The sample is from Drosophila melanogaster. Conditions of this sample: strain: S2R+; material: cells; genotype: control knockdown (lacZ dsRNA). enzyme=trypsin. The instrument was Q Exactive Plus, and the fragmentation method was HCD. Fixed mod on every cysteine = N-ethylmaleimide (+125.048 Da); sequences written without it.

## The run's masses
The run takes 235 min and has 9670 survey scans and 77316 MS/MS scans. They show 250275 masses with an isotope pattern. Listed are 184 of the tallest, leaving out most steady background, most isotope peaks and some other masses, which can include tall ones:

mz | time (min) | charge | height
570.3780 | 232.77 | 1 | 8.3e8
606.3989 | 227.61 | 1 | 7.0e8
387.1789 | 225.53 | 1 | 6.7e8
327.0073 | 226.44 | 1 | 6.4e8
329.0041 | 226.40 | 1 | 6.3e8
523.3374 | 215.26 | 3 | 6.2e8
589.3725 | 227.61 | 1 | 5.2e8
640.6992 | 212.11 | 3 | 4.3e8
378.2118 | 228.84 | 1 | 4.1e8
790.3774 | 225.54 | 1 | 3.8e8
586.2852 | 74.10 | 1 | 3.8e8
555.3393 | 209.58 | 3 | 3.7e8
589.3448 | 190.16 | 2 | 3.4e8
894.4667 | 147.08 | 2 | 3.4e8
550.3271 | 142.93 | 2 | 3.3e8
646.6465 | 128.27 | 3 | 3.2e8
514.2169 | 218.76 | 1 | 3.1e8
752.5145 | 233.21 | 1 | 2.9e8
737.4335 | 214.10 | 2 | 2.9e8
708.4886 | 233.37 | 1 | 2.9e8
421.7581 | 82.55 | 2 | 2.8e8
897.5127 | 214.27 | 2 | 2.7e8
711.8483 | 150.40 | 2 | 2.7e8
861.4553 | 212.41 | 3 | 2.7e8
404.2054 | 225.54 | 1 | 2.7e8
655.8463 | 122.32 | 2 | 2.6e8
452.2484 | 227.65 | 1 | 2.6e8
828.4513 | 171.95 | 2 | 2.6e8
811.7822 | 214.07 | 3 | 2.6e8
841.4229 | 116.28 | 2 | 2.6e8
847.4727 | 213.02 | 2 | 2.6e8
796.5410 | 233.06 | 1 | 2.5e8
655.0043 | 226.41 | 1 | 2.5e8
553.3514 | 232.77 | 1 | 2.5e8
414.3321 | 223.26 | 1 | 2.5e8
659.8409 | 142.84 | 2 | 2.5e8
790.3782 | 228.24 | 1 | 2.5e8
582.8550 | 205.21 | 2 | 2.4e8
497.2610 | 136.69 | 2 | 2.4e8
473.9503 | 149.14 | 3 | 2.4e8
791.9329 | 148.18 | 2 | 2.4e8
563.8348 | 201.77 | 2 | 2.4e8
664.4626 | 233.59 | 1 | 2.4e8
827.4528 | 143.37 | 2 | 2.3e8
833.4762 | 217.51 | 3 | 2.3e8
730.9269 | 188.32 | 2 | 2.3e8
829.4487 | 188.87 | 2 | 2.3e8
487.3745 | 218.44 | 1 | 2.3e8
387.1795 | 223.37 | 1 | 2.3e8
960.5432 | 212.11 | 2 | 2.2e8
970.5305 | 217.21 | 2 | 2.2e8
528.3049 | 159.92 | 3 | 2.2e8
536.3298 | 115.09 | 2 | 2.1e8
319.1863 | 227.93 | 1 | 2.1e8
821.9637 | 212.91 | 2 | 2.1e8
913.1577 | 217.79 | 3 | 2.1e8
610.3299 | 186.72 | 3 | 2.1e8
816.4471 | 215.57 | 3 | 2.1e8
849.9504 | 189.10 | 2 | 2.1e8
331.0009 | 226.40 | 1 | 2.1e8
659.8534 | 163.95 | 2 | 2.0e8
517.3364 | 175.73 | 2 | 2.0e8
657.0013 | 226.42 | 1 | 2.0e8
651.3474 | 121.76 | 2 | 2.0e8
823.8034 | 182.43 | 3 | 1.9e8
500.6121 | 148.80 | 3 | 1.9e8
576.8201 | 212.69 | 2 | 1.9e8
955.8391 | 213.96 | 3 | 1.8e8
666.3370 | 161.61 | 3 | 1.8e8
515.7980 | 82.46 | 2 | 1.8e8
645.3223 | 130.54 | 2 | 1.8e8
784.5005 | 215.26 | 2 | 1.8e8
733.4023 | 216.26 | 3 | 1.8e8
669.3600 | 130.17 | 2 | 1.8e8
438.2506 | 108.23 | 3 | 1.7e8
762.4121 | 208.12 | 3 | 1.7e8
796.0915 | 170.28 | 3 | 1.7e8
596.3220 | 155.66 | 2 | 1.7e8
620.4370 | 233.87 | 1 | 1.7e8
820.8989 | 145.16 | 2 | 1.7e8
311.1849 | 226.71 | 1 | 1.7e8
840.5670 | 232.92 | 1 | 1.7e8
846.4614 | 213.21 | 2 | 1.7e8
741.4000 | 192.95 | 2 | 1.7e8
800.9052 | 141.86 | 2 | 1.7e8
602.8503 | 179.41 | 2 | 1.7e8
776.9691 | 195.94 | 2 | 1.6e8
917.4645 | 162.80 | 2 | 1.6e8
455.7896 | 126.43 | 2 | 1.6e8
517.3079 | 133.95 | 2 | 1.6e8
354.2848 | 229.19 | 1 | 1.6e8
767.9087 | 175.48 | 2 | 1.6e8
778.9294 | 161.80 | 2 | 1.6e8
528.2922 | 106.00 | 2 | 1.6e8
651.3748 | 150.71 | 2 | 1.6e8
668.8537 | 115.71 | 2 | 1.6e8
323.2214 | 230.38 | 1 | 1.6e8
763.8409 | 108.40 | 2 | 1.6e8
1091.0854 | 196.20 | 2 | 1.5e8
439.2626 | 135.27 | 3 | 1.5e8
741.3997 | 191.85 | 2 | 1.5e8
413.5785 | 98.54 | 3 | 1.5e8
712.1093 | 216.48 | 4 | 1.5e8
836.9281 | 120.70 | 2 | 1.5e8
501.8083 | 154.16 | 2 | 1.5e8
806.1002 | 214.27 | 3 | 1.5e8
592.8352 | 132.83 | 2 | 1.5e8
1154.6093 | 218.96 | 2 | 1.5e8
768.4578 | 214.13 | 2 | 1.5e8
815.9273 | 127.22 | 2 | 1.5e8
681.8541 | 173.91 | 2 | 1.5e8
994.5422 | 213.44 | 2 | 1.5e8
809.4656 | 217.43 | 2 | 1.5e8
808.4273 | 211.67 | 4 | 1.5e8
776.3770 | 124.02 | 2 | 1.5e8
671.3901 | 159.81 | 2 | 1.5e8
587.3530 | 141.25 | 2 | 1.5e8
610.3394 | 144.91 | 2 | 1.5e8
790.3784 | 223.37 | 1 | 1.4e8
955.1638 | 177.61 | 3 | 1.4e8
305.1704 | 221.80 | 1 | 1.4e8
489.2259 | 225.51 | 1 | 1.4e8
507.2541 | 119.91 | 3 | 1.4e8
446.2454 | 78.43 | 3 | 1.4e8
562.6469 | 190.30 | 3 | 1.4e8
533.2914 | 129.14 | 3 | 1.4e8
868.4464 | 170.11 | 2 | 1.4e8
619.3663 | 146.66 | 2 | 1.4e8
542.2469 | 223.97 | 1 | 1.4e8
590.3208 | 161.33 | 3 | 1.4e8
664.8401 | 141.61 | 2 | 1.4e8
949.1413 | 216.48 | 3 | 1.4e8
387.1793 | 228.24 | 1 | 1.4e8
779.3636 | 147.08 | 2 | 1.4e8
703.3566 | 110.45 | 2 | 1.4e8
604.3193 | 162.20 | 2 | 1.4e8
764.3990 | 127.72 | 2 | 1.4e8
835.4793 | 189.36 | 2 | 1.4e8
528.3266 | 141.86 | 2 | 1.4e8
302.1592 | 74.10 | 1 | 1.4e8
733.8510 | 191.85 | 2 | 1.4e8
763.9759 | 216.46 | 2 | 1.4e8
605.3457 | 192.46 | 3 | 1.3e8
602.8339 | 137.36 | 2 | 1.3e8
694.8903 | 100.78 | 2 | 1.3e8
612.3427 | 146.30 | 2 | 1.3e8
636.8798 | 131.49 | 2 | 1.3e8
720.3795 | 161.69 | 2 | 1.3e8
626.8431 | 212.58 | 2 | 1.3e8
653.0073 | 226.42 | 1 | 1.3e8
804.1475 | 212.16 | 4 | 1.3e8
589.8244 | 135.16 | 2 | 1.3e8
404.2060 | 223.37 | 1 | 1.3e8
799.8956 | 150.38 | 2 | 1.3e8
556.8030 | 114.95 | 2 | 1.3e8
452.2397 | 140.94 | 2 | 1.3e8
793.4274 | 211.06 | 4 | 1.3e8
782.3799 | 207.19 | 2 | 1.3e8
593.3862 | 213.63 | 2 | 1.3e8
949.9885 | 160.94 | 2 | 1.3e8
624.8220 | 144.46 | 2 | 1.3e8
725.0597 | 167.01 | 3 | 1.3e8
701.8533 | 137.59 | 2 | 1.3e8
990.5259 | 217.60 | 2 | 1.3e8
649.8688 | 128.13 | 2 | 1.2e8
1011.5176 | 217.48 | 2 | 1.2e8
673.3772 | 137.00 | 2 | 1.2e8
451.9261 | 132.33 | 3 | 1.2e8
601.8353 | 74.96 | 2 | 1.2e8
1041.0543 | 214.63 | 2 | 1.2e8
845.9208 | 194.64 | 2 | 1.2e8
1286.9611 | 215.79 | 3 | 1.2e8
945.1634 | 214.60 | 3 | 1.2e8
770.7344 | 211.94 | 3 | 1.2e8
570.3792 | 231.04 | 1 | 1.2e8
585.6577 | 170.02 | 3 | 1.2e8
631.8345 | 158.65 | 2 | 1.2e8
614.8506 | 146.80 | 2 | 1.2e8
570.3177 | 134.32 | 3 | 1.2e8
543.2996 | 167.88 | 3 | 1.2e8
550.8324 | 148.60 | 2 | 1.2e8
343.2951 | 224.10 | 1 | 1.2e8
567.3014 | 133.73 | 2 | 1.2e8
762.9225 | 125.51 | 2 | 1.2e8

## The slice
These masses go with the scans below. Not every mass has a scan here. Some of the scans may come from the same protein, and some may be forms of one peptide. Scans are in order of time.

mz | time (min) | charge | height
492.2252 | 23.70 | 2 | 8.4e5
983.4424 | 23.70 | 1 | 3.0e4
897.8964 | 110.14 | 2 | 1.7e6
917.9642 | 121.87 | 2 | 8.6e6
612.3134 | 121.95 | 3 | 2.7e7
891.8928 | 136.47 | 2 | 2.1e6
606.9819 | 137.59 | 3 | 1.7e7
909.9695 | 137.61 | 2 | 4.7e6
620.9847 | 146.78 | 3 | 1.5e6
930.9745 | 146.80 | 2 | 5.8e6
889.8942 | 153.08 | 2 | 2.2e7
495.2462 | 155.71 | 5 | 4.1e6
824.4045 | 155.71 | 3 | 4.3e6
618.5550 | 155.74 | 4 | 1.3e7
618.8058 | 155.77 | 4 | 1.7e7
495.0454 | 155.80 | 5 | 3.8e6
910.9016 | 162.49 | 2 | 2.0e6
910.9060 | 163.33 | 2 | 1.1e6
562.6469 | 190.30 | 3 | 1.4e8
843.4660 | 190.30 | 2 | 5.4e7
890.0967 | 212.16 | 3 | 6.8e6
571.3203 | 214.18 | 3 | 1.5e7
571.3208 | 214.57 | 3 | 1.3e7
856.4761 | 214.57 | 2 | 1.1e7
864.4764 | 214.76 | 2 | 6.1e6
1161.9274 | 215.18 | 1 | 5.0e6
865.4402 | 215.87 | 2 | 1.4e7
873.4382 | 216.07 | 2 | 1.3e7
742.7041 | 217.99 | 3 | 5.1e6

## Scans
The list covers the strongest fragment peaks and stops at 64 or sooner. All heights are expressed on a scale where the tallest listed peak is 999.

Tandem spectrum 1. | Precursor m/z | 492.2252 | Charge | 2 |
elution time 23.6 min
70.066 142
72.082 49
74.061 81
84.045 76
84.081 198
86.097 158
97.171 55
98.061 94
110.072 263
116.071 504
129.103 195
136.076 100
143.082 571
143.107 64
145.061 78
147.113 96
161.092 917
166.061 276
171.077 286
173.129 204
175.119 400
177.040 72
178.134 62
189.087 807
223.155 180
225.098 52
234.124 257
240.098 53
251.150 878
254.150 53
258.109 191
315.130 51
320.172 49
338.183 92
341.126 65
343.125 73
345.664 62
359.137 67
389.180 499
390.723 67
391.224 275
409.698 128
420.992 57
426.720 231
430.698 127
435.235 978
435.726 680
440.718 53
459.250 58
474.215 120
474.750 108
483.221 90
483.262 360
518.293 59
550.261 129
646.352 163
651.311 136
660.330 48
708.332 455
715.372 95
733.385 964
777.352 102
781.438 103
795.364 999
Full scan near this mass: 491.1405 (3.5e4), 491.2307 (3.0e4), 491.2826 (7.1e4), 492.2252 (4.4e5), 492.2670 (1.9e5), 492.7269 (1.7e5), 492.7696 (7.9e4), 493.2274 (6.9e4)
Ion assignments:
70.07	imm(P)
74.06	imm(T)
136.08	imm(Y)
145.06	int. SG
161.09	a2
171.08	b2-H2O
175.12	y1
189.09	b2
258.11	b3-H2O
315.13	b4-H2O
320.17	y2-H2O
338.18	y2
345.66	y6-H2O++
389.18	y7-H2O++
435.24	y3
483.22	precursor-H2O++
550.26	y4
651.31	y5
708.33	y6
777.35	y7-H2O
795.36	y7
Peptide: STSGTDPYR [confident, 99%]
Source protein: Glucosidase II subunit alpha (GCS2alpha, Q7KMM4)

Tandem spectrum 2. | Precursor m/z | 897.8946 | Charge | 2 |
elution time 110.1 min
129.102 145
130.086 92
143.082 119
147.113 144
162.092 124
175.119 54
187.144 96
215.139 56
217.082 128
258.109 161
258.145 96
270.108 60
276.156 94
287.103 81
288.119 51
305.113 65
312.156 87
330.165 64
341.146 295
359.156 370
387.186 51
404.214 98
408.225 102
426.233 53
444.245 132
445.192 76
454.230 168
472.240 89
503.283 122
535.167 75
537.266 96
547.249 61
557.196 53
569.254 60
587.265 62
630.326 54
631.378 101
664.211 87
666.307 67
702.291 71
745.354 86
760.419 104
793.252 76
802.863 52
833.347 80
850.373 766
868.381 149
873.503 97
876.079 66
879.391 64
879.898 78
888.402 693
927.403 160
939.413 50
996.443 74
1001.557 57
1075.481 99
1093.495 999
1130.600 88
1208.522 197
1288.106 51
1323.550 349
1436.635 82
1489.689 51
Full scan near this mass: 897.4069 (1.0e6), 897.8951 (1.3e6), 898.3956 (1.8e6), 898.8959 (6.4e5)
Ion assignments:
129.10	y1-H2O
130.09	y1-NH3
143.08	b2
147.11	y1
187.14	int. TI-CO
215.14	int. TI
217.08	int. DT
258.11	b3
270.11	int. DPG
288.12	int. ADT
312.16	int. DTI-H2O
330.17	int. DTI
341.15	b4-H2O
359.16	b4
408.23	y3
444.25	a5
445.19	int. DTID
454.23	b5-H2O
472.24	b5
537.27	y4
547.25	y9++
569.25	b6-H2O
587.27	b6
666.31	y5
702.29	b7
850.37	y6-H2O
868.38	y6
927.40	b10
939.41	y7
996.44	y8
1075.48	y9-H2O
1093.50	y9
1208.52	y10
1323.55	y11
1436.64	y12
Peptide: AADTIDDPGAW[Oxidation]EENFK [fairly confident, 90%]
Source protein: Glucosidase II subunit alpha (GCS2alpha, Q7KMM4)

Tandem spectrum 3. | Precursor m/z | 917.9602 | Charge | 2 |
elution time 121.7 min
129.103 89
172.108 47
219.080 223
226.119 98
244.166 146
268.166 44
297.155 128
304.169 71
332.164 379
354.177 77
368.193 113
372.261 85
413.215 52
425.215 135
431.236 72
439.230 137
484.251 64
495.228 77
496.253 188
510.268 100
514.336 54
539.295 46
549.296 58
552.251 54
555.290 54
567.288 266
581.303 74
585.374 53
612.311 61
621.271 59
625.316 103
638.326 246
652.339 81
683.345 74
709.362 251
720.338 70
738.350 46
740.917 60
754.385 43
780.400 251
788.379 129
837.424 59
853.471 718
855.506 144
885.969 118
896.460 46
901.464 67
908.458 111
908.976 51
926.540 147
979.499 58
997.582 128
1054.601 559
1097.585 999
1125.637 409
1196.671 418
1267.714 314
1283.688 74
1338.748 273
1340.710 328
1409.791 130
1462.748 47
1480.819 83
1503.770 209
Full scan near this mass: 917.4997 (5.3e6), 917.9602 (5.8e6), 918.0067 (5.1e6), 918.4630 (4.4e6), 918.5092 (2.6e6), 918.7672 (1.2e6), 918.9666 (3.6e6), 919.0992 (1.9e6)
Ion assignments:
219.08	b2
268.17	b3-CH4SO
304.17	a3
332.16	b3
431.24	y4
495.23	b4
549.30	y10++
552.25	b5
621.27	b6-H2O
625.32	y6
720.34	b7-H2O
738.35	b7
788.38	y7
885.97	precursor-CH4SO++
901.46	y8
1097.59	y10
1283.69	y12
1340.71	y13
1503.77	y14
Peptide: M[Oxidation]ALYGSVPVIYGHGAQR [fairly confident, 90%]
Source protein: Glucosidase II subunit alpha (GCS2alpha, Q7KMM4)
Apparently also in the isolation window: GAPGAAAAAAAGAAGAAAAAAKPK (2+, m/z 917.50): b3 226.12, y2 244.17, b5 354.18, y3 372.26, b6 425.22, b7 496.25, y5 514.34, b8 567.29, y6 585.37, b9 638.33, b10 709.36, b11 780.40, b12 837.42, y10 855.51, b13 908.46, y11 926.54, b14 979.50, y12 997.58, y13 1054.60, y14 1125.64, y15 1196.67, y16 1267.71, y17 1338.75, y18 1409.79, b21 1462.75, y19 1480.82

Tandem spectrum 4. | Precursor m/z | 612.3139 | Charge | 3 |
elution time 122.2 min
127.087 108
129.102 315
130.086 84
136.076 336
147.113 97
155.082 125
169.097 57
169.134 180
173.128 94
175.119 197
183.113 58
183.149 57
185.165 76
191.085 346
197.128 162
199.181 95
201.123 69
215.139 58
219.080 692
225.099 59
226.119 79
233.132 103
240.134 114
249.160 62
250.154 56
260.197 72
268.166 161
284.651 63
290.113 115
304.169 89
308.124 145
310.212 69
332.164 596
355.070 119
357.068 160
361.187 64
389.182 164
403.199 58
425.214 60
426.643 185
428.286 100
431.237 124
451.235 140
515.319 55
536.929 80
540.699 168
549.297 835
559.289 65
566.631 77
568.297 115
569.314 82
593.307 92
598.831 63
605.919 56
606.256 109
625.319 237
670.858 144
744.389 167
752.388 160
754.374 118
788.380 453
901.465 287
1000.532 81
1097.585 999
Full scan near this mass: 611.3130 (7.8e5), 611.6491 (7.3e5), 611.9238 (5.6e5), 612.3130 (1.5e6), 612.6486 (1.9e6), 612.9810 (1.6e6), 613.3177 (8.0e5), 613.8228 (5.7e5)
Same neutral mass as scan 3, at another charge. Recurring here: scan 3's b2, b3, y4, y6, y7, y8, y10 and y10++.
Ion assignments:
136.08	imm(Y)
155.08	b2-CH4SO
169.13	int. VP-CO
175.12	y1
191.09	a2
197.13	int. VP
219.08	b2
268.17	b3-CH4SO
284.65	y5++
290.11	int. YGS-H2O
304.17	a3
308.12	int. YGS
310.21	int. PVI
332.16	b3
431.24	y4
451.24	y8++
549.30	y10++
568.30	y5
598.83	y11++
625.32	y6
670.86	y13++
752.39	y14++
788.38	y7
901.47	y8
1000.53	y9
1097.59	y10
Peptide: M[Oxidation]ALYGSVPVIYGHGAQR [confident, 99%]
Source protein: Glucosidase II subunit alpha (GCS2alpha, Q7KMM4)

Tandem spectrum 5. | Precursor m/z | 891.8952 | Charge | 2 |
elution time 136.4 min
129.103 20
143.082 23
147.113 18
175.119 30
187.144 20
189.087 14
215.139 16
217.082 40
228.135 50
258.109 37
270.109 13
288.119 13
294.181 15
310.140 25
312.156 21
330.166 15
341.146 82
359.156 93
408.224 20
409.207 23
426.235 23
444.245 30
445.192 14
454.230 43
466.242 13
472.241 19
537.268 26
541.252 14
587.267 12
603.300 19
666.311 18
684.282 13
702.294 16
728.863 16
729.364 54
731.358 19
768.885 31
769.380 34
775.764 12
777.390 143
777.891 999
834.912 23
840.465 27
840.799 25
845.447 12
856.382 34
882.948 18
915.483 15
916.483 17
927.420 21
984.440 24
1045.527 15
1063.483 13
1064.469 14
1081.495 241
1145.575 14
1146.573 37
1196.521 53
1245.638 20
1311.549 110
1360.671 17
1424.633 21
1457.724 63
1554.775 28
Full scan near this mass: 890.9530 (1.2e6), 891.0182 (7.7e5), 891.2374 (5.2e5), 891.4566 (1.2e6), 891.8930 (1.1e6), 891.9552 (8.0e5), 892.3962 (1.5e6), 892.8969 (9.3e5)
Compared with scan 2, the neutral mass is about 12.00 Da lighter. Recurring here: that scan's b4, b5, b6, b7, y1, y3, y4 and y5. Shifted by that mass, divided by the ion's charge: scan 2's y8 to 984.44, y9 to 1081.50, y9++ to 541.25, y10 to 1196.52, y11 to 1311.55.
Ion assignments:
129.10	y1-H2O
143.08	b2
147.11	y1
258.11	b3
270.11	int. DPG
288.12	int. ADT
294.18	y2
312.16	int. DTI-H2O
330.17	int. DTI
341.15	b4-H2O
359.16	b4
408.22	y3
444.25	a5
445.19	int. DTID
454.23	b5-H2O
472.24	b5
537.27	y4
541.25	y9++
587.27	b6
666.31	y5
684.28	b7-H2O
702.29	b7
984.44	y8
1063.48	y9-H2O
1064.47	y9-NH3
1081.50	y9
1196.52	y10
1311.55	y11
1424.63	y12
Peptide: AADTIDDPGAW[Trp->Kynurenin]EENFK [fairly confident, 90%]
Source protein: Glucosidase II subunit alpha (GCS2alpha, Q7KMM4)

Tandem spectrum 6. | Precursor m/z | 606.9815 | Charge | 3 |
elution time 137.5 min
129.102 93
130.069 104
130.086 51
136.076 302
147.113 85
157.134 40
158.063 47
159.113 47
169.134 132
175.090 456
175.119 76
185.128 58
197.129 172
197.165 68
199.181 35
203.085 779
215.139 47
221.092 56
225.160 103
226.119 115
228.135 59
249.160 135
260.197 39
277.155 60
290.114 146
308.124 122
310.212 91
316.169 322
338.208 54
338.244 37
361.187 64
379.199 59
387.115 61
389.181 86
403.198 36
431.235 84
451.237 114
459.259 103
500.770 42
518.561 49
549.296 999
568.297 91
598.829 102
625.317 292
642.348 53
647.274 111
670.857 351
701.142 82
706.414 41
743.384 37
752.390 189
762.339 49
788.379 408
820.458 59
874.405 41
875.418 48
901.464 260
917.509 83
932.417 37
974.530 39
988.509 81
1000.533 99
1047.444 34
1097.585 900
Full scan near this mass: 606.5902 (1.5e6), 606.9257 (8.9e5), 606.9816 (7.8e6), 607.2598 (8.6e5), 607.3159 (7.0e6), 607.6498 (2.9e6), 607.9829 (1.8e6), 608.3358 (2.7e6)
Against scan 3, the neutral mass is about 15.98 Da lighter. The peaks in common include scan 3's y4, y6, y7, y8, y10 and y10++.
Ion assignments:
136.08	imm(Y)
157.13	int. AL-CO
169.13	int. VP-CO
175.09	a2
175.12	y1
185.13	int. AL
197.13	int. VP
203.09	b2
221.09	int. YG
249.16	int. LY-CO
277.16	int. LY
290.11	int. YGS-H2O
308.12	int. YGS
310.21	int. PVI
316.17	b3
431.24	y4
451.24	y8++
500.77	y9++
549.30	y10++
568.30	y5
598.83	y11++
625.32	y6
642.35	y12++
670.86	y13++
743.38	y14-H2O++
752.39	y14++
788.38	y7
901.46	y8
1000.53	y9
1097.59	y10
Peptide: MALYGSVPVIYGHGAQR [confident, 99%]
Source protein: Glucosidase II subunit alpha (GCS2alpha, Q7KMM4)

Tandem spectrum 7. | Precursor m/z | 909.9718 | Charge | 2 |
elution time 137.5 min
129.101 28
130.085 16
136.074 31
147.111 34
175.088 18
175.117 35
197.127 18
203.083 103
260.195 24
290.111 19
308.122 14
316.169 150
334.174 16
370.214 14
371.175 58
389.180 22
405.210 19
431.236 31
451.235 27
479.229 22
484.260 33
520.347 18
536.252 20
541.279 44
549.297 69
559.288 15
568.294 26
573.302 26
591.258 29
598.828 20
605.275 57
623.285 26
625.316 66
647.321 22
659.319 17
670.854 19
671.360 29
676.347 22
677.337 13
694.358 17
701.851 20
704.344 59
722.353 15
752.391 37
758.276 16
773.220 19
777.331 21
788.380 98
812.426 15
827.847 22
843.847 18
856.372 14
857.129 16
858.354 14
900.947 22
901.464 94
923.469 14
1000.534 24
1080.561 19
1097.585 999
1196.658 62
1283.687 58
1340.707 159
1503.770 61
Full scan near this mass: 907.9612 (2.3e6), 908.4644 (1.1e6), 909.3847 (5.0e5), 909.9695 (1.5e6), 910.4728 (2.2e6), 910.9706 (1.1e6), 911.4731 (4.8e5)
The same neutral mass as scan 6, in a different charge state and at about the same time. The peaks in common include scan 6's y8, y8++, y9, y10, y10++, y11++, y13++ and y14++.
Ion assignments:
136.07	imm(Y)
175.09	a2
175.12	y1
197.13	int. VP
203.08	b2
290.11	int. YGS-H2O
308.12	int. YGS
316.17	b3
334.17	int. LYG
405.21	int. ALYG
431.24	y4
451.24	y8++
479.23	b4
536.25	b5
549.30	y10++
568.29	y5
598.83	y11++
605.28	b6-H2O
623.29	b6
625.32	y6
670.85	y13++
671.36	y13++ M+1
694.36	a7
704.34	b7-H2O
722.35	b7
752.39	y14++
788.38	y7
901.46	y8
1000.53	y9
1080.56	y10-NH3
1097.59	y10
1196.66	y11
1283.69	y12
1340.71	y13
1503.77	y14
Peptide: MALYGSVPVIYGHGAQR [confident, 99%]
Source protein: Glucosidase II subunit alpha (GCS2alpha, Q7KMM4)

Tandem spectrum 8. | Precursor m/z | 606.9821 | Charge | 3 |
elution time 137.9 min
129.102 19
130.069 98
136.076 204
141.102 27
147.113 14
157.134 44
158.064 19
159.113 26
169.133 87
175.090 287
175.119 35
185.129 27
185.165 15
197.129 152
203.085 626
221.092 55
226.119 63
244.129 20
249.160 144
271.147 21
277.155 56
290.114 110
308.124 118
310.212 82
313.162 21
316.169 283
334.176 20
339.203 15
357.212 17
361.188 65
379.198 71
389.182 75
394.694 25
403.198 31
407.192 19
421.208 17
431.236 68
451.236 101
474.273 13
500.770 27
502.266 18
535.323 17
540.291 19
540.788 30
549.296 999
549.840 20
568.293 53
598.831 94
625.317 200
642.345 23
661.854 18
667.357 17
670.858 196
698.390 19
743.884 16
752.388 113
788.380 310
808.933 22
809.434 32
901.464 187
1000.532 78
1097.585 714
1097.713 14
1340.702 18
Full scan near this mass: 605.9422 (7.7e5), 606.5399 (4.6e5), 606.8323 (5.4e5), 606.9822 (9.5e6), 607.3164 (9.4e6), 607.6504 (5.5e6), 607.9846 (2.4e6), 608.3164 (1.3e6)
Same precursor as scan 6 and at about the same time. The peaks in common include scan 6's y9, y9++, y10, y10++, y11++, y12++, y13++ and y14++.
Ion assignments:
136.08	imm(Y)
157.13	int. AL-CO
169.13	int. VP-CO
175.09	a2
175.12	y1
185.13	int. AL
197.13	int. VP
203.09	b2
221.09	int. YG
226.12	int. GSV-H2O
244.13	int. GSV
249.16	int. LY-CO
277.16	int. LY
290.11	int. YGS-H2O
308.12	int. YGS
310.21	int. PVI
313.16	y6++
316.17	b3
334.18	int. LYG
394.69	y7++
407.19	int. YGSV
421.21	int. LYGS
431.24	y4
451.24	y8++
500.77	y9++
540.79	y10-NH3++
549.30	y10++
568.29	y5
598.83	y11++
625.32	y6
642.35	y12++
661.85	y13-H2O++
667.36	int. PVIYGH
670.86	y13++
752.39	y14++
788.38	y7
808.93	y15++
809.43	y15++ M+1
901.46	y8
1000.53	y9
1097.59	y10
1340.70	y13
Peptide: MALYGSVPVIYGHGAQR [confident, 99%]
Source protein: Glucosidase II subunit alpha (GCS2alpha, Q7KMM4)

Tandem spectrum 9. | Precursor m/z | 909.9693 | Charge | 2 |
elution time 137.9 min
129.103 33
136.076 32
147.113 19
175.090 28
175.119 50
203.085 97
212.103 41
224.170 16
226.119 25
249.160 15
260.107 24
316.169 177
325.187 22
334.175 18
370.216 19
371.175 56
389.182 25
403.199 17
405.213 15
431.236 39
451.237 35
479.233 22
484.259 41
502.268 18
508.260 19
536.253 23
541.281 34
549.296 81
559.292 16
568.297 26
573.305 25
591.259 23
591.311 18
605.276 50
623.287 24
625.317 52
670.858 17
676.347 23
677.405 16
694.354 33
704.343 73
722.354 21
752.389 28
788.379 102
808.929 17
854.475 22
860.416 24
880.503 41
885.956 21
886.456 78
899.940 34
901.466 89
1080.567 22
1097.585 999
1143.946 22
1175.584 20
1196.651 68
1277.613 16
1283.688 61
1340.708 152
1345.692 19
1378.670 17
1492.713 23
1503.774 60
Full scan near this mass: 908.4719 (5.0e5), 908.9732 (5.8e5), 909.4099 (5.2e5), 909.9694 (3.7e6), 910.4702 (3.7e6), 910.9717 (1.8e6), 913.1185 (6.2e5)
Same neutral mass as scan 8, in a different charge state and at about the same time. Recurring here: that scan's y8, y8++, y10, y10++, y13, y13++, y14++ and y15++.
Ion assignments:
136.08	imm(Y)
175.09	a2
175.12	y1
203.09	b2
316.17	b3
334.18	int. LYG
405.21	int. ALYG
431.24	y4
451.24	y8++
479.23	b4
508.26	a5
536.25	b5
549.30	y10++
568.30	y5
605.28	b6-H2O
623.29	b6
625.32	y6
670.86	y13++
704.34	b7-H2O
722.35	b7
752.39	y14++
788.38	y7
808.93	y15++
901.47	y8
1080.57	y10-NH3
1097.59	y10
1196.65	y11
1283.69	y12
1340.71	y13
1503.77	y14
Peptide: MALYGSVPVIYGHGAQR [confident, 99%]
Source protein: Glucosidase II subunit alpha (GCS2alpha, Q7KMM4)

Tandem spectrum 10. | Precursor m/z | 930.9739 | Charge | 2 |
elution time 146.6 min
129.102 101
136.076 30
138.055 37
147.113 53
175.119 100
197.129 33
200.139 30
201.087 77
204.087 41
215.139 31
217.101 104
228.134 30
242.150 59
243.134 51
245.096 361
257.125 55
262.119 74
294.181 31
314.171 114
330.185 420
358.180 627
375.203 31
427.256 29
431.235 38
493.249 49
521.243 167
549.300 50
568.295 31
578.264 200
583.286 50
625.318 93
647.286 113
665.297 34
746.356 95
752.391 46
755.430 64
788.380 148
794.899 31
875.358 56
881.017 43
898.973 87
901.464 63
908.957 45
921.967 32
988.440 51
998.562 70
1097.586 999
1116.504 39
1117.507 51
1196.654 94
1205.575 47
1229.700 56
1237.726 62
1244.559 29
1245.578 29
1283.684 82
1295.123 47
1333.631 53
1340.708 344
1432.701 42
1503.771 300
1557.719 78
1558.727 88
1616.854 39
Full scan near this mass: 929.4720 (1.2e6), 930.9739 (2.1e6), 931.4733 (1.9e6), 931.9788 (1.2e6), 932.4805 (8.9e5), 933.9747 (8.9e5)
Compared with scan 7, the neutral mass is about 42.00 Da heavier. The peaks in common include scan 7's y8, y10, y10++, y11, y12, y13, y14 and y14++. Moved by the same mass: scan 7's b3 to 358.18, b4 to 521.24, b5 to 578.26, b6 to 665.30.
Ion assignments:
136.08	imm(Y)
175.12	y1
197.13	int. VP
217.10	a2
245.10	b2
257.13	int. GAQ
330.19	a3
358.18	b3
431.24	y4
493.25	a4
521.24	b4
549.30	y10++
568.30	y5
578.26	b5
625.32	y6
647.29	b6-H2O
665.30	b6
746.36	b7-H2O
752.39	y14++
788.38	y7
901.46	y8
921.97	precursor-H2O++
1097.59	y10
1196.65	y11
1283.68	y12
1340.71	y13
1503.77	y14
1616.85	y15
Peptide: [Acetyl]-MALYGSVPVIYGHGAQR [fairly confident, 85%]; alternatively other [doubtful, 15%]
Source protein: Glucosidase II subunit alpha (GCS2alpha, Q7KMM4)

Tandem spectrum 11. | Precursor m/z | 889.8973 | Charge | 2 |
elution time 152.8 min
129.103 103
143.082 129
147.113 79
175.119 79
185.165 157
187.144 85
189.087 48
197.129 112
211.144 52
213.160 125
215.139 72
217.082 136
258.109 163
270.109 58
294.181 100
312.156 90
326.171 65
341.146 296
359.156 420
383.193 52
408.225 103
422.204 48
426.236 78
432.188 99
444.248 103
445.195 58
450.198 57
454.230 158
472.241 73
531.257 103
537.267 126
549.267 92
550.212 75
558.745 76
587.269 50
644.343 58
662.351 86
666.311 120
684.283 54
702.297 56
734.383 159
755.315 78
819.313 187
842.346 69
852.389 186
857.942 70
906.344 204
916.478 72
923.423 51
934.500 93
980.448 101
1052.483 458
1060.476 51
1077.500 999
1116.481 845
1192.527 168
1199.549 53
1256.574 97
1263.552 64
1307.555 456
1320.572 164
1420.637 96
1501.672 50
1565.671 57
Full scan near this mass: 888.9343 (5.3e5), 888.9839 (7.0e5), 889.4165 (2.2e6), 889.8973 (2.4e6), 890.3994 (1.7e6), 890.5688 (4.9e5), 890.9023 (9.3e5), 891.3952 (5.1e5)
Compared with scan 5, the neutral mass is about 4.00 Da lighter. Recurring here: that scan's b5, b6, b7, y1, y2, y3, y4 and y5. Moved by the same mass: that scan's y8 to 980.45, y9 to 1077.50, y10 to 1192.53, y11 to 1307.56, y12 to 1420.64.
Ion assignments:
129.10	y1-H2O
143.08	b2
147.11	y1
187.14	int. TI-CO
189.09	int. DT-CO
197.13	int. TI-H2O
215.14	int. TI
217.08	int. DT
258.11	b3
270.11	int. DPG
294.18	y2
341.15	b4-H2O
359.16	b4
408.23	y3
444.25	a5
445.20	int. DTID
454.23	b5-H2O
472.24	b5
537.27	y4
587.27	b6
666.31	y5
684.28	b7-H2O
702.30	b7
852.39	y6
923.42	y7
980.45	y8
1060.48	y9-NH3
1077.50	y9
1192.53	y10
1307.56	y11
1420.64	y12
Peptide: AADTIDDPGAWEENFK [confident, 99%]
Source protein: Glucosidase II subunit alpha (GCS2alpha, Q7KMM4)
Apparently also in the isolation window: VISSAGFPISPGDCM[Oxidation]R (2+, m/z 889.41): y1 175.12, b2 213.16, y3 550.21, b7 662.35, y6 819.31, y7 906.34, y9 1116.48, y10 1263.55, y11 1320.57, y14 1565.67

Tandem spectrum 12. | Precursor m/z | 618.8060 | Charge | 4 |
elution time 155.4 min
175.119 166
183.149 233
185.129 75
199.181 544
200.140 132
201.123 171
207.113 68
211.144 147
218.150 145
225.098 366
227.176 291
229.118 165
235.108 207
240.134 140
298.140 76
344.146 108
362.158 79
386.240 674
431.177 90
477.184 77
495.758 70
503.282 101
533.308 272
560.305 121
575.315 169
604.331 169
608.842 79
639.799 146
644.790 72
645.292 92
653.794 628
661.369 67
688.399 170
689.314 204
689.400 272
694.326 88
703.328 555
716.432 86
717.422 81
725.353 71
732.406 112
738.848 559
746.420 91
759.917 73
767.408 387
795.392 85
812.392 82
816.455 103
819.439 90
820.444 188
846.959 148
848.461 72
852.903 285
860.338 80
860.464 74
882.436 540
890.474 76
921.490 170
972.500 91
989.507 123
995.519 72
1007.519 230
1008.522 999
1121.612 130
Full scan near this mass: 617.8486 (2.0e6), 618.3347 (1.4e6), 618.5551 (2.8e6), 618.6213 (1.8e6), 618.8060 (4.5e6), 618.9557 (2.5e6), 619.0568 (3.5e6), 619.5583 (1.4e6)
Ion assignments:
185.13	int. AL
200.14	y2-H2O
201.12	y2-NH3
207.11	int. FS-CO
218.15	y2
225.10	b2
229.12	int. LD
235.11	int. FS
240.13	int. PAA
298.14	int. PEA
344.15	b3-H2O
362.16	b3
386.24	y4
477.18	b4
533.31	y5
644.79	b12-H2O++
645.29	b12-H2O++ M+1
653.79	b12++
694.33	b13-H2O++
703.33	b13++
738.85	b14++
767.41	y7
795.39	b15++
852.90	b16++
882.44	y8
989.51	y19-NH3++
995.52	y9
Peptide: SHHDSKPYGPEAVALDFSFPAAK isolated at M+1 [confident, 99%]
Source protein: Glucosidase II subunit alpha (GCS2alpha, Q7KMM4)

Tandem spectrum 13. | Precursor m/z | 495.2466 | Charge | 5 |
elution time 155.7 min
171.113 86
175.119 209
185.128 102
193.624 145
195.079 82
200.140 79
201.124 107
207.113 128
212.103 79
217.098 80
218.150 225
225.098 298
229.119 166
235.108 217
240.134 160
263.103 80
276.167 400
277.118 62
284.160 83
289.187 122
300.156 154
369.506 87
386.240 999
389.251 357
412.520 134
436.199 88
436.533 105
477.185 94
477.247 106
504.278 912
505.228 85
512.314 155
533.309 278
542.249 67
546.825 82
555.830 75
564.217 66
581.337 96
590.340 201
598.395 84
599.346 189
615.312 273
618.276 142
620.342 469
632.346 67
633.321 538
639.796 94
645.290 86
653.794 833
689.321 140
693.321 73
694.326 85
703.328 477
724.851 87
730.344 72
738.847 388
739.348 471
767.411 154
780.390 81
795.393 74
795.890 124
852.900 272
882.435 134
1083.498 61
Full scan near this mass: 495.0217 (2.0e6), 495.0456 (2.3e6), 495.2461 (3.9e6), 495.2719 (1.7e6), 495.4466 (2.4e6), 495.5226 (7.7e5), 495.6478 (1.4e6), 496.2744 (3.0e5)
Ion assignments:
171.11	int. AV
185.13	int. AL
193.62	y4++
200.14	y2-H2O
201.12	y2-NH3
207.11	int. FS-CO
217.10	int. FS-H2O
218.15	y2
225.10	b2
229.12	int. LD
235.11	int. FS
240.13	int. PAA
263.10	int. DF
289.19	y3
300.16	int. EAV
369.51	b10+++
386.24	y4
412.52	b11+++
436.20	b12+++
436.53	b12+++ M+1
477.19	b4
505.23	b9++
533.31	y5
564.22	b5
618.28	b11++
620.34	y6
653.79	b12++
694.33	b13-H2O++
703.33	b13++
738.85	b14++
739.35	b14++ M+1
767.41	y7
795.39	b15++
795.89	b15++ M+1
852.90	b16++
882.44	y8
1083.50	b20-NH3++
Peptide: SHHDSKPYGPEAVALDFSFPAAK isolated at M+1 [confident, 99%]
Source protein: Glucosidase II subunit alpha (GCS2alpha, Q7KMM4)

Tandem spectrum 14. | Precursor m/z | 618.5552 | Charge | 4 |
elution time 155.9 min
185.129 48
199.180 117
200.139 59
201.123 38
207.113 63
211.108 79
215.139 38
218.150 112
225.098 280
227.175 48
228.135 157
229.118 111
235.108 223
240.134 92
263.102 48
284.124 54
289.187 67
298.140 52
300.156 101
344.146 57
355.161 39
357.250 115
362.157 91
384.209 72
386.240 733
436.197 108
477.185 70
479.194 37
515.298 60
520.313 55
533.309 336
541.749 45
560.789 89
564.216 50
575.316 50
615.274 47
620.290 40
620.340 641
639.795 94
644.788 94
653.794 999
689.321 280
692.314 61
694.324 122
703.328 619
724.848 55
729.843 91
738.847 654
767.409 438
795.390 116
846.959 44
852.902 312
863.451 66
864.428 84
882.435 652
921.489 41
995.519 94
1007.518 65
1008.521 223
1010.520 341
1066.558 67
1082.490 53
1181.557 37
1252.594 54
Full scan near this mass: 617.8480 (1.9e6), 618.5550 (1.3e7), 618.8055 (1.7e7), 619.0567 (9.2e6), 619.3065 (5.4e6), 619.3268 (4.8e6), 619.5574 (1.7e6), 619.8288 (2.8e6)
Ion assignments:
185.13	int. AL
200.14	y2-H2O
201.12	y2-NH3
207.11	int. FS-CO
218.15	y2
225.10	b2
229.12	int. LD
235.11	int. FS
240.13	int. PAA
263.10	int. DF
284.12	int. GPE
289.19	y3
298.14	int. PEA
300.16	int. EAV
344.15	b3-H2O
355.16	int. GPEA
362.16	b3
384.21	y7++
386.24	y4
436.20	b12+++
477.19	b4
533.31	y5
564.22	b5
615.27	int. PYGPEA
620.34	y6
644.79	b12-H2O++
653.79	b12++
692.31	b6
694.32	b13-H2O++
703.33	b13++
729.84	b14-H2O++
738.85	b14++
767.41	y7
795.39	b15++
852.90	b16++
864.43	y8-H2O
882.44	y8
995.52	y9
1066.56	y10
Peptide: SHHDSKPYGPEAVALDFSFPAAK [confident, 99%]
Source protein: Glucosidase II subunit alpha (GCS2alpha, Q7KMM4)

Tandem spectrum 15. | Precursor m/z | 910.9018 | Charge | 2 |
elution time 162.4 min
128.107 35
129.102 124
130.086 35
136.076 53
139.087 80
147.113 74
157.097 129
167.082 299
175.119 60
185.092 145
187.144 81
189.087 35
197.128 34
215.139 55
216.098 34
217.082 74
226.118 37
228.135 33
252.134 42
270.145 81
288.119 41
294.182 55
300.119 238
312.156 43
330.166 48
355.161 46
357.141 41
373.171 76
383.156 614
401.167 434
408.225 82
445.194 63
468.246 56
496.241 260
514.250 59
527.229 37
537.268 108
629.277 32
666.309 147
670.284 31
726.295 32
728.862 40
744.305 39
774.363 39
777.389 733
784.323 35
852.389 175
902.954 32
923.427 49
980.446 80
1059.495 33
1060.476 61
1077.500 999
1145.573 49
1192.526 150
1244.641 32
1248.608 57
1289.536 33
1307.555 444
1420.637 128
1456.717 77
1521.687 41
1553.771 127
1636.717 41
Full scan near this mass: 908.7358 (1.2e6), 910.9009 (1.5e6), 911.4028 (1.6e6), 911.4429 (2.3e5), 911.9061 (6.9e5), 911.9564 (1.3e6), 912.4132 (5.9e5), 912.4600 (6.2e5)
Relative to scan 11, the neutral mass is about 42.01 Da heavier. The peaks in common include scan 11's y5, y6, y7, y8, y9, y10, y11 and y12. Shifted by that mass: scan 11's b2 to 185.09, b3 to 300.12, b4 to 401.17, b5 to 514.25, b6 to 629.28.
Ion assignments:
129.10	y1-H2O
130.09	y1-NH3
147.11	y1
157.10	a2
167.08	b2-H2O
185.09	b2
187.14	int. TI-CO
189.09	int. DT-CO
197.13	int. TI-H2O
215.14	int. TI
217.08	int. DT
226.12	int. PGA
288.12	int. ADT
294.18	y2
300.12	b3
312.16	int. DTI-H2O
330.17	int. DTI
373.17	a4
383.16	b4-H2O
401.17	b4
408.23	y3
445.19	int. DTID
496.24	b5-H2O
514.25	b5
537.27	y4
629.28	b6
666.31	y5
670.28	int. PGAWEE
726.30	b7-H2O
744.31	b7
852.39	y6
923.43	y7
980.45	y8
1059.50	y9-H2O
1060.48	y9-NH3
1077.50	y9
1192.53	y10
1289.54	y11-H2O
1307.56	y11
1420.64	y12
1521.69	y13
1636.72	y14
Peptide: [Acetyl]-AADTIDDPGAWEENFK [fairly confident, 85%]; alternatively other [doubtful, 15%]
Source protein: Glucosidase II subunit alpha (GCS2alpha, Q7KMM4)

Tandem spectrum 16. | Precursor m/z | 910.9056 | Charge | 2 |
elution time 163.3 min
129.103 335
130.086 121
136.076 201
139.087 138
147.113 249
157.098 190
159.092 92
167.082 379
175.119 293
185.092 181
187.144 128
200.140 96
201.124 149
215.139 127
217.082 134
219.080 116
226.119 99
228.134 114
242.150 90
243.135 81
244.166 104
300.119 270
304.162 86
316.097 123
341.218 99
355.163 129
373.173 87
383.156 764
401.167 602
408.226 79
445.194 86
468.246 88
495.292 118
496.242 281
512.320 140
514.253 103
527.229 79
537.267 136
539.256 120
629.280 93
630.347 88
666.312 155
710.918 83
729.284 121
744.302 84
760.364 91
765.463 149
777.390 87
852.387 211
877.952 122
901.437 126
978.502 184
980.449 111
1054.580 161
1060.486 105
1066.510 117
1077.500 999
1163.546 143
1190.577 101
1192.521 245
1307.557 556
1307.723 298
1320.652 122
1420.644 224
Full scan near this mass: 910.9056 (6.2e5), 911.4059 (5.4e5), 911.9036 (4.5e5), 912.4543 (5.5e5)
Same precursor as scan 15. Recurring here: scan 15's y4, y5, y6, y8, y9, y10, y11 and y12.
Ion assignments:
129.10	y1-H2O
130.09	y1-NH3
147.11	y1
157.10	a2
159.09	imm(W)
167.08	b2-H2O
185.09	b2
187.14	int. TI-CO
215.14	int. TI
217.08	int. DT
226.12	int. PGA
300.12	b3
373.17	a4
383.16	b4-H2O
401.17	b4
408.23	y3
445.19	int. DTID
496.24	b5-H2O
514.25	b5
537.27	y4
539.26	y9++
629.28	b6
666.31	y5
744.30	b7
852.39	y6
980.45	y8
1060.49	y9-NH3
1077.50	y9
1192.52	y10
1307.56	y11
1420.64	y12
Peptide: [Acetyl]-AADTIDDPGAWEENFK [fairly confident, 85%]; alternatively other [doubtful, 15%]
Source protein: Glucosidase II subunit alpha (GCS2alpha, Q7KMM4)

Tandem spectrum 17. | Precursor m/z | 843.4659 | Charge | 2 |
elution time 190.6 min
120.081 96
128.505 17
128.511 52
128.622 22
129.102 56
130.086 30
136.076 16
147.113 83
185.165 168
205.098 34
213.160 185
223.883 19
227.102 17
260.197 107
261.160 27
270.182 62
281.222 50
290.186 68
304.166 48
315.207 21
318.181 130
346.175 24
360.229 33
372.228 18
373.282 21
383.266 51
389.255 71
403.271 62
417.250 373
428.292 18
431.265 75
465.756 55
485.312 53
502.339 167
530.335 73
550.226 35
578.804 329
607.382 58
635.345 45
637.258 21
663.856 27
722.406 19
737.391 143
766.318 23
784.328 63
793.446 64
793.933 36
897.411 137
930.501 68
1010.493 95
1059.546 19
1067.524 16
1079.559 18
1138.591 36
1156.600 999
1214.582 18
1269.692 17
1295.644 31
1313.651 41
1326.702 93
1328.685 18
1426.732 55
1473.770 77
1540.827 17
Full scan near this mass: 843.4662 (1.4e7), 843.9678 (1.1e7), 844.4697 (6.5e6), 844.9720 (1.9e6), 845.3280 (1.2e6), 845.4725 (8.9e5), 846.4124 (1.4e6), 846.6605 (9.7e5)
Ion assignments:
120.08	imm(F)
129.10	y1-H2O
130.09	y1-NH3
147.11	y1
185.17	a2
205.10	int. FG
213.16	b2
227.10	int. PE
260.20	y2
261.16	int. LF
318.18	int. LFG
360.23	b3
373.28	y3
389.26	a4
417.25	b4
431.27	int. LFGI
465.76	y8++
502.34	y4-H2O
530.34	b5
550.23	int. PEHAD
578.80	y10++
607.38	y5
635.35	y11++
637.26	int. PEHADS
663.86	y12++
722.41	y6
737.39	y13++
793.45	y7
793.93	y14++
930.50	y8
1059.55	y9
1079.56	b10
1138.59	y10-H2O
1156.60	y10
1269.69	y11
1295.64	b12-H2O
1313.65	b12
1326.70	y12
1426.73	b13
1473.77	y13
Peptide: VLFGIPEHADSFILK [confident, 99%]
Source protein: Glucosidase II subunit alpha (GCS2alpha, Q7KMM4)

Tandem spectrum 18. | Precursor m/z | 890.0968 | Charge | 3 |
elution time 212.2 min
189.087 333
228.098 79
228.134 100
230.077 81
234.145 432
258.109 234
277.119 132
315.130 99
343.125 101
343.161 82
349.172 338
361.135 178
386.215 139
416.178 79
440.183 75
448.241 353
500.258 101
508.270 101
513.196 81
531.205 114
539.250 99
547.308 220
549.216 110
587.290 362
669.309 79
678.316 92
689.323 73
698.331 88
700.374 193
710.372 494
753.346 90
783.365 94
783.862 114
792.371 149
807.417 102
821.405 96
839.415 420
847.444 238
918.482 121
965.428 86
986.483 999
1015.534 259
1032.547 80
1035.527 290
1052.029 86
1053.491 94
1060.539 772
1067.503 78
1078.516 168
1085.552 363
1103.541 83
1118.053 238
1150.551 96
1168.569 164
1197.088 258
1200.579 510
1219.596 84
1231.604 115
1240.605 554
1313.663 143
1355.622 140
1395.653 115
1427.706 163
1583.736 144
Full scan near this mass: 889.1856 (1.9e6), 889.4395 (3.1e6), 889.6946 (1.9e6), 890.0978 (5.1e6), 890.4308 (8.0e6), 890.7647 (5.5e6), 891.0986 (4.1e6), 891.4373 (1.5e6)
Ion assignments:
189.09	b2
228.13	int. NL
234.15	y2
258.11	b3-H2O
277.12	int. FE
315.13	b4-H2O
343.16	int. NLD
349.17	y3
361.14	int. SGTD
416.18	b5-H2O
440.18	int. FEY
448.24	y4
531.21	b6-H2O
539.25	int. VFEY
547.31	y5
549.22	b6
669.31	b12-H2O++
678.32	b12++
710.37	y6
783.37	b14-H2O++
783.86	b14-NH3++
792.37	b14++
807.42	int. PYRLYN
821.41	y7-H2O
839.42	y7
965.43	b9
986.48	y8
1052.03	y17-NH3++
1060.54	y17++
1078.52	b10
1085.55	y9
1118.05	y18++
1168.57	y19++
1197.09	y20++
1200.58	y10
1231.60	y21-H2O++
1240.61	y21++
1313.66	y11
1355.62	b12
1427.71	y12
1583.74	b14
Peptide: STSGTDPYRLYNLDVFEYVVDSK [confident, 99%]
Source protein: Glucosidase II subunit alpha (GCS2alpha, Q7KMM4)

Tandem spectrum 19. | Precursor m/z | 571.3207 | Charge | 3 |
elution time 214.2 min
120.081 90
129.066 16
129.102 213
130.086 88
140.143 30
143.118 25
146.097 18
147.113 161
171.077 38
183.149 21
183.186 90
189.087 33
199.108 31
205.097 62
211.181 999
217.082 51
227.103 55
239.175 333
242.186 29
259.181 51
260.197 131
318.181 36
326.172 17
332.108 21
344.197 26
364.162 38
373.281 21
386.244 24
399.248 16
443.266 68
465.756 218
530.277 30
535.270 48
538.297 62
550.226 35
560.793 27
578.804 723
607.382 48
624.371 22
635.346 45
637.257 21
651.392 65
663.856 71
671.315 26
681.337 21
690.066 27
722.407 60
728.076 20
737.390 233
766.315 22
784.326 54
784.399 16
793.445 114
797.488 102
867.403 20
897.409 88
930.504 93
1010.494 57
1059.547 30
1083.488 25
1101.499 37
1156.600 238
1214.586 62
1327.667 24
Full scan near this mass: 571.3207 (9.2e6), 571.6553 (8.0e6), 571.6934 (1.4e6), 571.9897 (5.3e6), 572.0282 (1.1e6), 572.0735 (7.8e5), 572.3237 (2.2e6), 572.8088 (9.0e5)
Compared with scan 17, the neutral mass is about 26.02 Da heavier. Shared peaks include scan 17's y8, y8++, y9, y10, y10++, y11++, y12++ and y13++. Moved by the same mass: that scan's b2 to 239.18, b3 to 386.24, b4 to 443.27.
Ion assignments:
120.08	imm(F)
129.10	y1-H2O
130.09	y1-NH3
147.11	y1
199.11	int. PE-CO
205.10	int. FG
211.18	a2
227.10	int. PE
239.18	b2
242.19	y2-H2O
260.20	y2
318.18	int. LFG
364.16	int. PEH
373.28	y3
386.24	b3
443.27	b4
465.76	y8++
530.28	y9++
550.23	int. PEHAD
578.80	y10++
607.38	y5
635.35	y11++
637.26	int. PEHADS
663.86	y12++
722.41	y6
737.39	y13++
793.45	y7
930.50	y8
1059.55	y9
1156.60	y10
Peptide: [Delta:H(2)C(2)]-VLFGIPEHADSFILK [fairly confident, 85%]; alternatively other [doubtful, 15%]
Source protein: Glucosidase II subunit alpha (GCS2alpha, Q7KMM4)

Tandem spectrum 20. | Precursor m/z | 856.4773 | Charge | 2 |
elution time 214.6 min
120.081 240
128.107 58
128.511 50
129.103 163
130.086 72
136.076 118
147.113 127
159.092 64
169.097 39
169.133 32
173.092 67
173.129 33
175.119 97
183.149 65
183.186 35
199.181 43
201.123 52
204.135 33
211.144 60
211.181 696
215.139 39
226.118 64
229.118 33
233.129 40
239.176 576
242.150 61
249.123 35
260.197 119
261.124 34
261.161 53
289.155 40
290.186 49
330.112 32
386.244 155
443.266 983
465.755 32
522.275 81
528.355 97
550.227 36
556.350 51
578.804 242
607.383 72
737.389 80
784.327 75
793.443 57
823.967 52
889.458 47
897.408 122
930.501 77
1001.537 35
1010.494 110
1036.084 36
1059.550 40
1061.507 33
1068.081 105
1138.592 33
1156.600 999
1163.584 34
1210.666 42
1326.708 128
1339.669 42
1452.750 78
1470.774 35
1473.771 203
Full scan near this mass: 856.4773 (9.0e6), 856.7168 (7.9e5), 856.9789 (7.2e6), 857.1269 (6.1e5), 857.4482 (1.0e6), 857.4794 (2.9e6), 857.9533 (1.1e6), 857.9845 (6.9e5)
The same neutral mass as scan 19, at another charge and at about the same time. The peaks in common include that scan's y5, y7, y8, y8++, y9, y10, y10++ and y13++.
Ion assignments:
120.08	imm(F)
129.10	y1-H2O
130.09	y1-NH3
147.11	y1
183.15	int. IP-CO
211.14	int. IP
211.18	a2
239.18	b2
260.20	y2
261.16	int. LF
386.24	b3
443.27	b4
465.76	y8++
528.36	a5
550.23	int. PEHAD
556.35	b5
578.80	y10++
607.38	y5
737.39	y13++
793.44	y7
930.50	y8
1059.55	y9
1138.59	y10-H2O
1156.60	y10
1326.71	y12
1339.67	b12
1452.75	b13
1473.77	y13
Peptide: [Delta:H(2)C(2)]-VLFGIPEHADSFILK [fairly confident, 85%]; alternatively other [doubtful, 15%]
Source protein: Glucosidase II subunit alpha (GCS2alpha, Q7KMM4)

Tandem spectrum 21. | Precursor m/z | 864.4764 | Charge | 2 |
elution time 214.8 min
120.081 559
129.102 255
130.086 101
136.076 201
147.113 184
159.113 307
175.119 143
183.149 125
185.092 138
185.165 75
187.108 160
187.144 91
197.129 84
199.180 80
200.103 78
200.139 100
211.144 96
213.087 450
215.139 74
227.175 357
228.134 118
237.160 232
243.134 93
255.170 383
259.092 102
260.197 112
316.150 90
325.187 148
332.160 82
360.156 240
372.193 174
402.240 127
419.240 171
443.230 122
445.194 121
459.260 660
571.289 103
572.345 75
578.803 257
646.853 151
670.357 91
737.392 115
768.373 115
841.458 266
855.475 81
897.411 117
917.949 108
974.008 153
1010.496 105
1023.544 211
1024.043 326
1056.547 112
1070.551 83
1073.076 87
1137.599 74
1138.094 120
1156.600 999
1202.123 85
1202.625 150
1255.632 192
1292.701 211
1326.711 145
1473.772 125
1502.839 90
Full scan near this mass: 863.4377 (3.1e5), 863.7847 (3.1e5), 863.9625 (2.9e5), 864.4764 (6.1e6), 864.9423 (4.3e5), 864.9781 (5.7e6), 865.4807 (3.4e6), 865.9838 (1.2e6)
Ion assignments:
120.08	imm(F)
129.10	y1-H2O
130.09	y1-NH3
147.11	y1
227.18	a2
237.16	b2-H2O
255.17	b2
260.20	y2
402.24	b3
459.26	b4
572.35	b5
578.80	y10++
737.39	y13++
855.48	precursor-H2O++
1156.60	y10
1326.71	y12
1473.77	y13
Peptide: [Acetyl]-VLFGIPEHADSFILK [tentative, 40%]; alternatively other [tentative, 60%]
Source protein: Glucosidase II subunit alpha (GCS2alpha, Q7KMM4), if the peptide is right

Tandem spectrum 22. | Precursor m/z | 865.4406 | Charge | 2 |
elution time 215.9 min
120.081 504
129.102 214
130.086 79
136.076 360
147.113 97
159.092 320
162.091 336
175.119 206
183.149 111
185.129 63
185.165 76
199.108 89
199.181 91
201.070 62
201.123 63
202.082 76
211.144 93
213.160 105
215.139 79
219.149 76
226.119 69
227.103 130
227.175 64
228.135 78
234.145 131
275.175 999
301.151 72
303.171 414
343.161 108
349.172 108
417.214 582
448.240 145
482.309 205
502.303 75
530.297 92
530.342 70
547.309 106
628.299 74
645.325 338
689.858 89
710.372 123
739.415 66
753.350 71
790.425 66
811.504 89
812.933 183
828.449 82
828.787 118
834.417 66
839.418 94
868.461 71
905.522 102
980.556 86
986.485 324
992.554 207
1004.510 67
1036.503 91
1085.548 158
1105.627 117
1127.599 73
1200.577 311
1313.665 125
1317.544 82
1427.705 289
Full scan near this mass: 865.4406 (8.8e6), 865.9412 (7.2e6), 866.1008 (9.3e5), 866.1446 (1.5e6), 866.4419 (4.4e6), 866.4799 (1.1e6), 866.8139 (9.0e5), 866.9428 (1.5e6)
Relative to scan 18, the neutral mass is about 938.40 Da lighter. Shared peaks include scan 18's y5, y6, y7, y8, y9, y10, y11 and y12. Shifted by that mass: that scan's b12 to 417.21 (b3 here), b14 to 645.33 (b5 here).
Ion assignments:
120.08	imm(F)
129.10	y1-H2O
130.09	y1-NH3
136.08	imm(Y)
147.11	y1
228.14	int. NL
234.15	y2
275.18	a2
303.17	b2
343.16	int. NLD
349.17	y3
417.21	b3
448.24	y4
502.30	a4
530.30	b4
547.31	y5
628.30	b5-NH3
645.33	b5
710.37	y6
839.42	y7
986.49	y8
1085.55	y9
1200.58	y10
1313.67	y11
1427.71	y12
Peptide: [Delta:H(2)C(2)]-LYNLDVFEYVVDSK [leaning, 80%]; alternatively other [doubtful, 20%]
Source protein: Glucosidase II subunit alpha (GCS2alpha, Q7KMM4), if the peptide is right

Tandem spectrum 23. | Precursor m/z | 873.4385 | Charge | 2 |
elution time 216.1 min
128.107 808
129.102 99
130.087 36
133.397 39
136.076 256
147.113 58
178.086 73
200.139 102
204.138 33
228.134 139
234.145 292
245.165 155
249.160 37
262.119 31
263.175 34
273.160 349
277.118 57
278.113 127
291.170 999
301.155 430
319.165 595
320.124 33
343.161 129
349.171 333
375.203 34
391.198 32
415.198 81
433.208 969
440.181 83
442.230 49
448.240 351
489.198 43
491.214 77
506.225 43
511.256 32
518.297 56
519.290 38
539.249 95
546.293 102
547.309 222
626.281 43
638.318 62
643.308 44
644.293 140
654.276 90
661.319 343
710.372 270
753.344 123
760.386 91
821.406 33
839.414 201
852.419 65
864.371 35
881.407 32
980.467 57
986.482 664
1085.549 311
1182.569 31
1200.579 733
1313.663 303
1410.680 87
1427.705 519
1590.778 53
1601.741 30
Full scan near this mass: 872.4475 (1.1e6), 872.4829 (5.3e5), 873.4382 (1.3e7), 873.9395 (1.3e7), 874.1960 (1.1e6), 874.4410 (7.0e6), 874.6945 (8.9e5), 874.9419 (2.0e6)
Ion assignments:
128.11	a1
129.10	y1-H2O
130.09	y1-NH3
136.08	imm(Y)
147.11	y1
200.14	int. NL-CO
228.13	int. NL
234.15	y2
277.12	int. FE
278.11	int. YN
291.17	a2
301.16	b2-H2O
319.17	b2
343.16	int. NLD
349.17	y3
391.20	int. YNL
415.20	b3-H2O
433.21	b3
440.18	int. FEY
442.23	int. NLDV
448.24	y4
491.21	int. DVFE
506.23	int. YNLD
518.30	a4
539.25	int. VFEY
546.29	b4
547.31	y5
643.31	b5-H2O
644.29	b5-NH3
661.32	b5
710.37	y6
760.39	b6
821.41	y7-H2O
839.41	y7
986.48	y8
1085.55	y9
1182.57	y10-H2O
1200.58	y10
1313.66	y11
1410.68	y12-NH3
1427.71	y12
1590.78	y13
Peptide: [Acetyl]-LYNLDVFEYVVDSK [tentative, 45%]; alternatively other [tentative, 55%]
Source protein: Glucosidase II subunit alpha (GCS2alpha, Q7KMM4), if the peptide is right

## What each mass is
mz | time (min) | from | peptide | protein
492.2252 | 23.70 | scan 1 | STSGTDPYR | GCS2alpha
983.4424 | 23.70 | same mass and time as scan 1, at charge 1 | STSGTDPYR | GCS2alpha
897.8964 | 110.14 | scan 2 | AADTIDDPGAW[Oxidation]EENFK | GCS2alpha
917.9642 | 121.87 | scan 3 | M[Oxidation]ALYGSVPVIYGHGAQR | GCS2alpha
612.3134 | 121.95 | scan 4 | M[Oxidation]ALYGSVPVIYGHGAQR | GCS2alpha
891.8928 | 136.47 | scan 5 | AADTIDDPGAW[Trp->Kynurenin]EENFK | GCS2alpha
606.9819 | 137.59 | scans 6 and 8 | MALYGSVPVIYGHGAQR | GCS2alpha
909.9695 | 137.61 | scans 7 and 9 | MALYGSVPVIYGHGAQR | GCS2alpha
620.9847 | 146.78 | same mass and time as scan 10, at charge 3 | [Acetyl]-MALYGSVPVIYGHGAQR | GCS2alpha
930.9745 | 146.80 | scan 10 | [Acetyl]-MALYGSVPVIYGHGAQR | GCS2alpha
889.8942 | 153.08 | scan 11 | AADTIDDPGAWEENFK | GCS2alpha
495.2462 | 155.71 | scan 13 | SHHDSKPYGPEAVALDFSFPAAK isolated at M+1 | GCS2alpha
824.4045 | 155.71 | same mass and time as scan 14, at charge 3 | SHHDSKPYGPEAVALDFSFPAAK | GCS2alpha
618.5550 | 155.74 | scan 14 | SHHDSKPYGPEAVALDFSFPAAK | GCS2alpha
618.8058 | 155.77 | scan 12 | SHHDSKPYGPEAVALDFSFPAAK isolated at M+1 | GCS2alpha
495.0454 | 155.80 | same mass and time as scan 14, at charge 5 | SHHDSKPYGPEAVALDFSFPAAK | GCS2alpha
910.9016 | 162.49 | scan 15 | [Acetyl]-AADTIDDPGAWEENFK | GCS2alpha
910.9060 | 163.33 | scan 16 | [Acetyl]-AADTIDDPGAWEENFK | GCS2alpha
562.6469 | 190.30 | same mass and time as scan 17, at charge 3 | VLFGIPEHADSFILK | GCS2alpha
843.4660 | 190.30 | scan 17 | VLFGIPEHADSFILK | GCS2alpha
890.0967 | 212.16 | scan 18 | STSGTDPYRLYNLDVFEYVVDSK | GCS2alpha
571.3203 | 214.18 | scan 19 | [Delta:H(2)C(2)]-VLFGIPEHADSFILK | GCS2alpha
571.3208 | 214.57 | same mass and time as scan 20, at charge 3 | [Delta:H(2)C(2)]-VLFGIPEHADSFILK | GCS2alpha
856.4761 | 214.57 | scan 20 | [Delta:H(2)C(2)]-VLFGIPEHADSFILK | GCS2alpha
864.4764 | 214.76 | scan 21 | [Acetyl]-VLFGIPEHADSFILK (only a guess) | GCS2alpha, if the peptide is right
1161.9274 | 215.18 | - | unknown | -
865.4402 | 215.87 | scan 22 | [Delta:H(2)C(2)]-LYNLDVFEYVVDSK (uncertain) | GCS2alpha, if the peptide is right
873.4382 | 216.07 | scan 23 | [Acetyl]-LYNLDVFEYVVDSK (only a guess) | GCS2alpha, if the peptide is right
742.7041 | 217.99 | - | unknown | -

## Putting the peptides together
- Scans 1, 2, 3, 4, 5, 6, 7, 8, 9, 10, 11, 12, 13, 14, 15, 16, 17, 18, 19 and 20: 6 peptides of Glucosidase II subunit alpha (GCS2alpha, Q7KMM4). These scans cover residues 196-289 of its 924 residues. Scans 21, 22 and 23 may belong here too.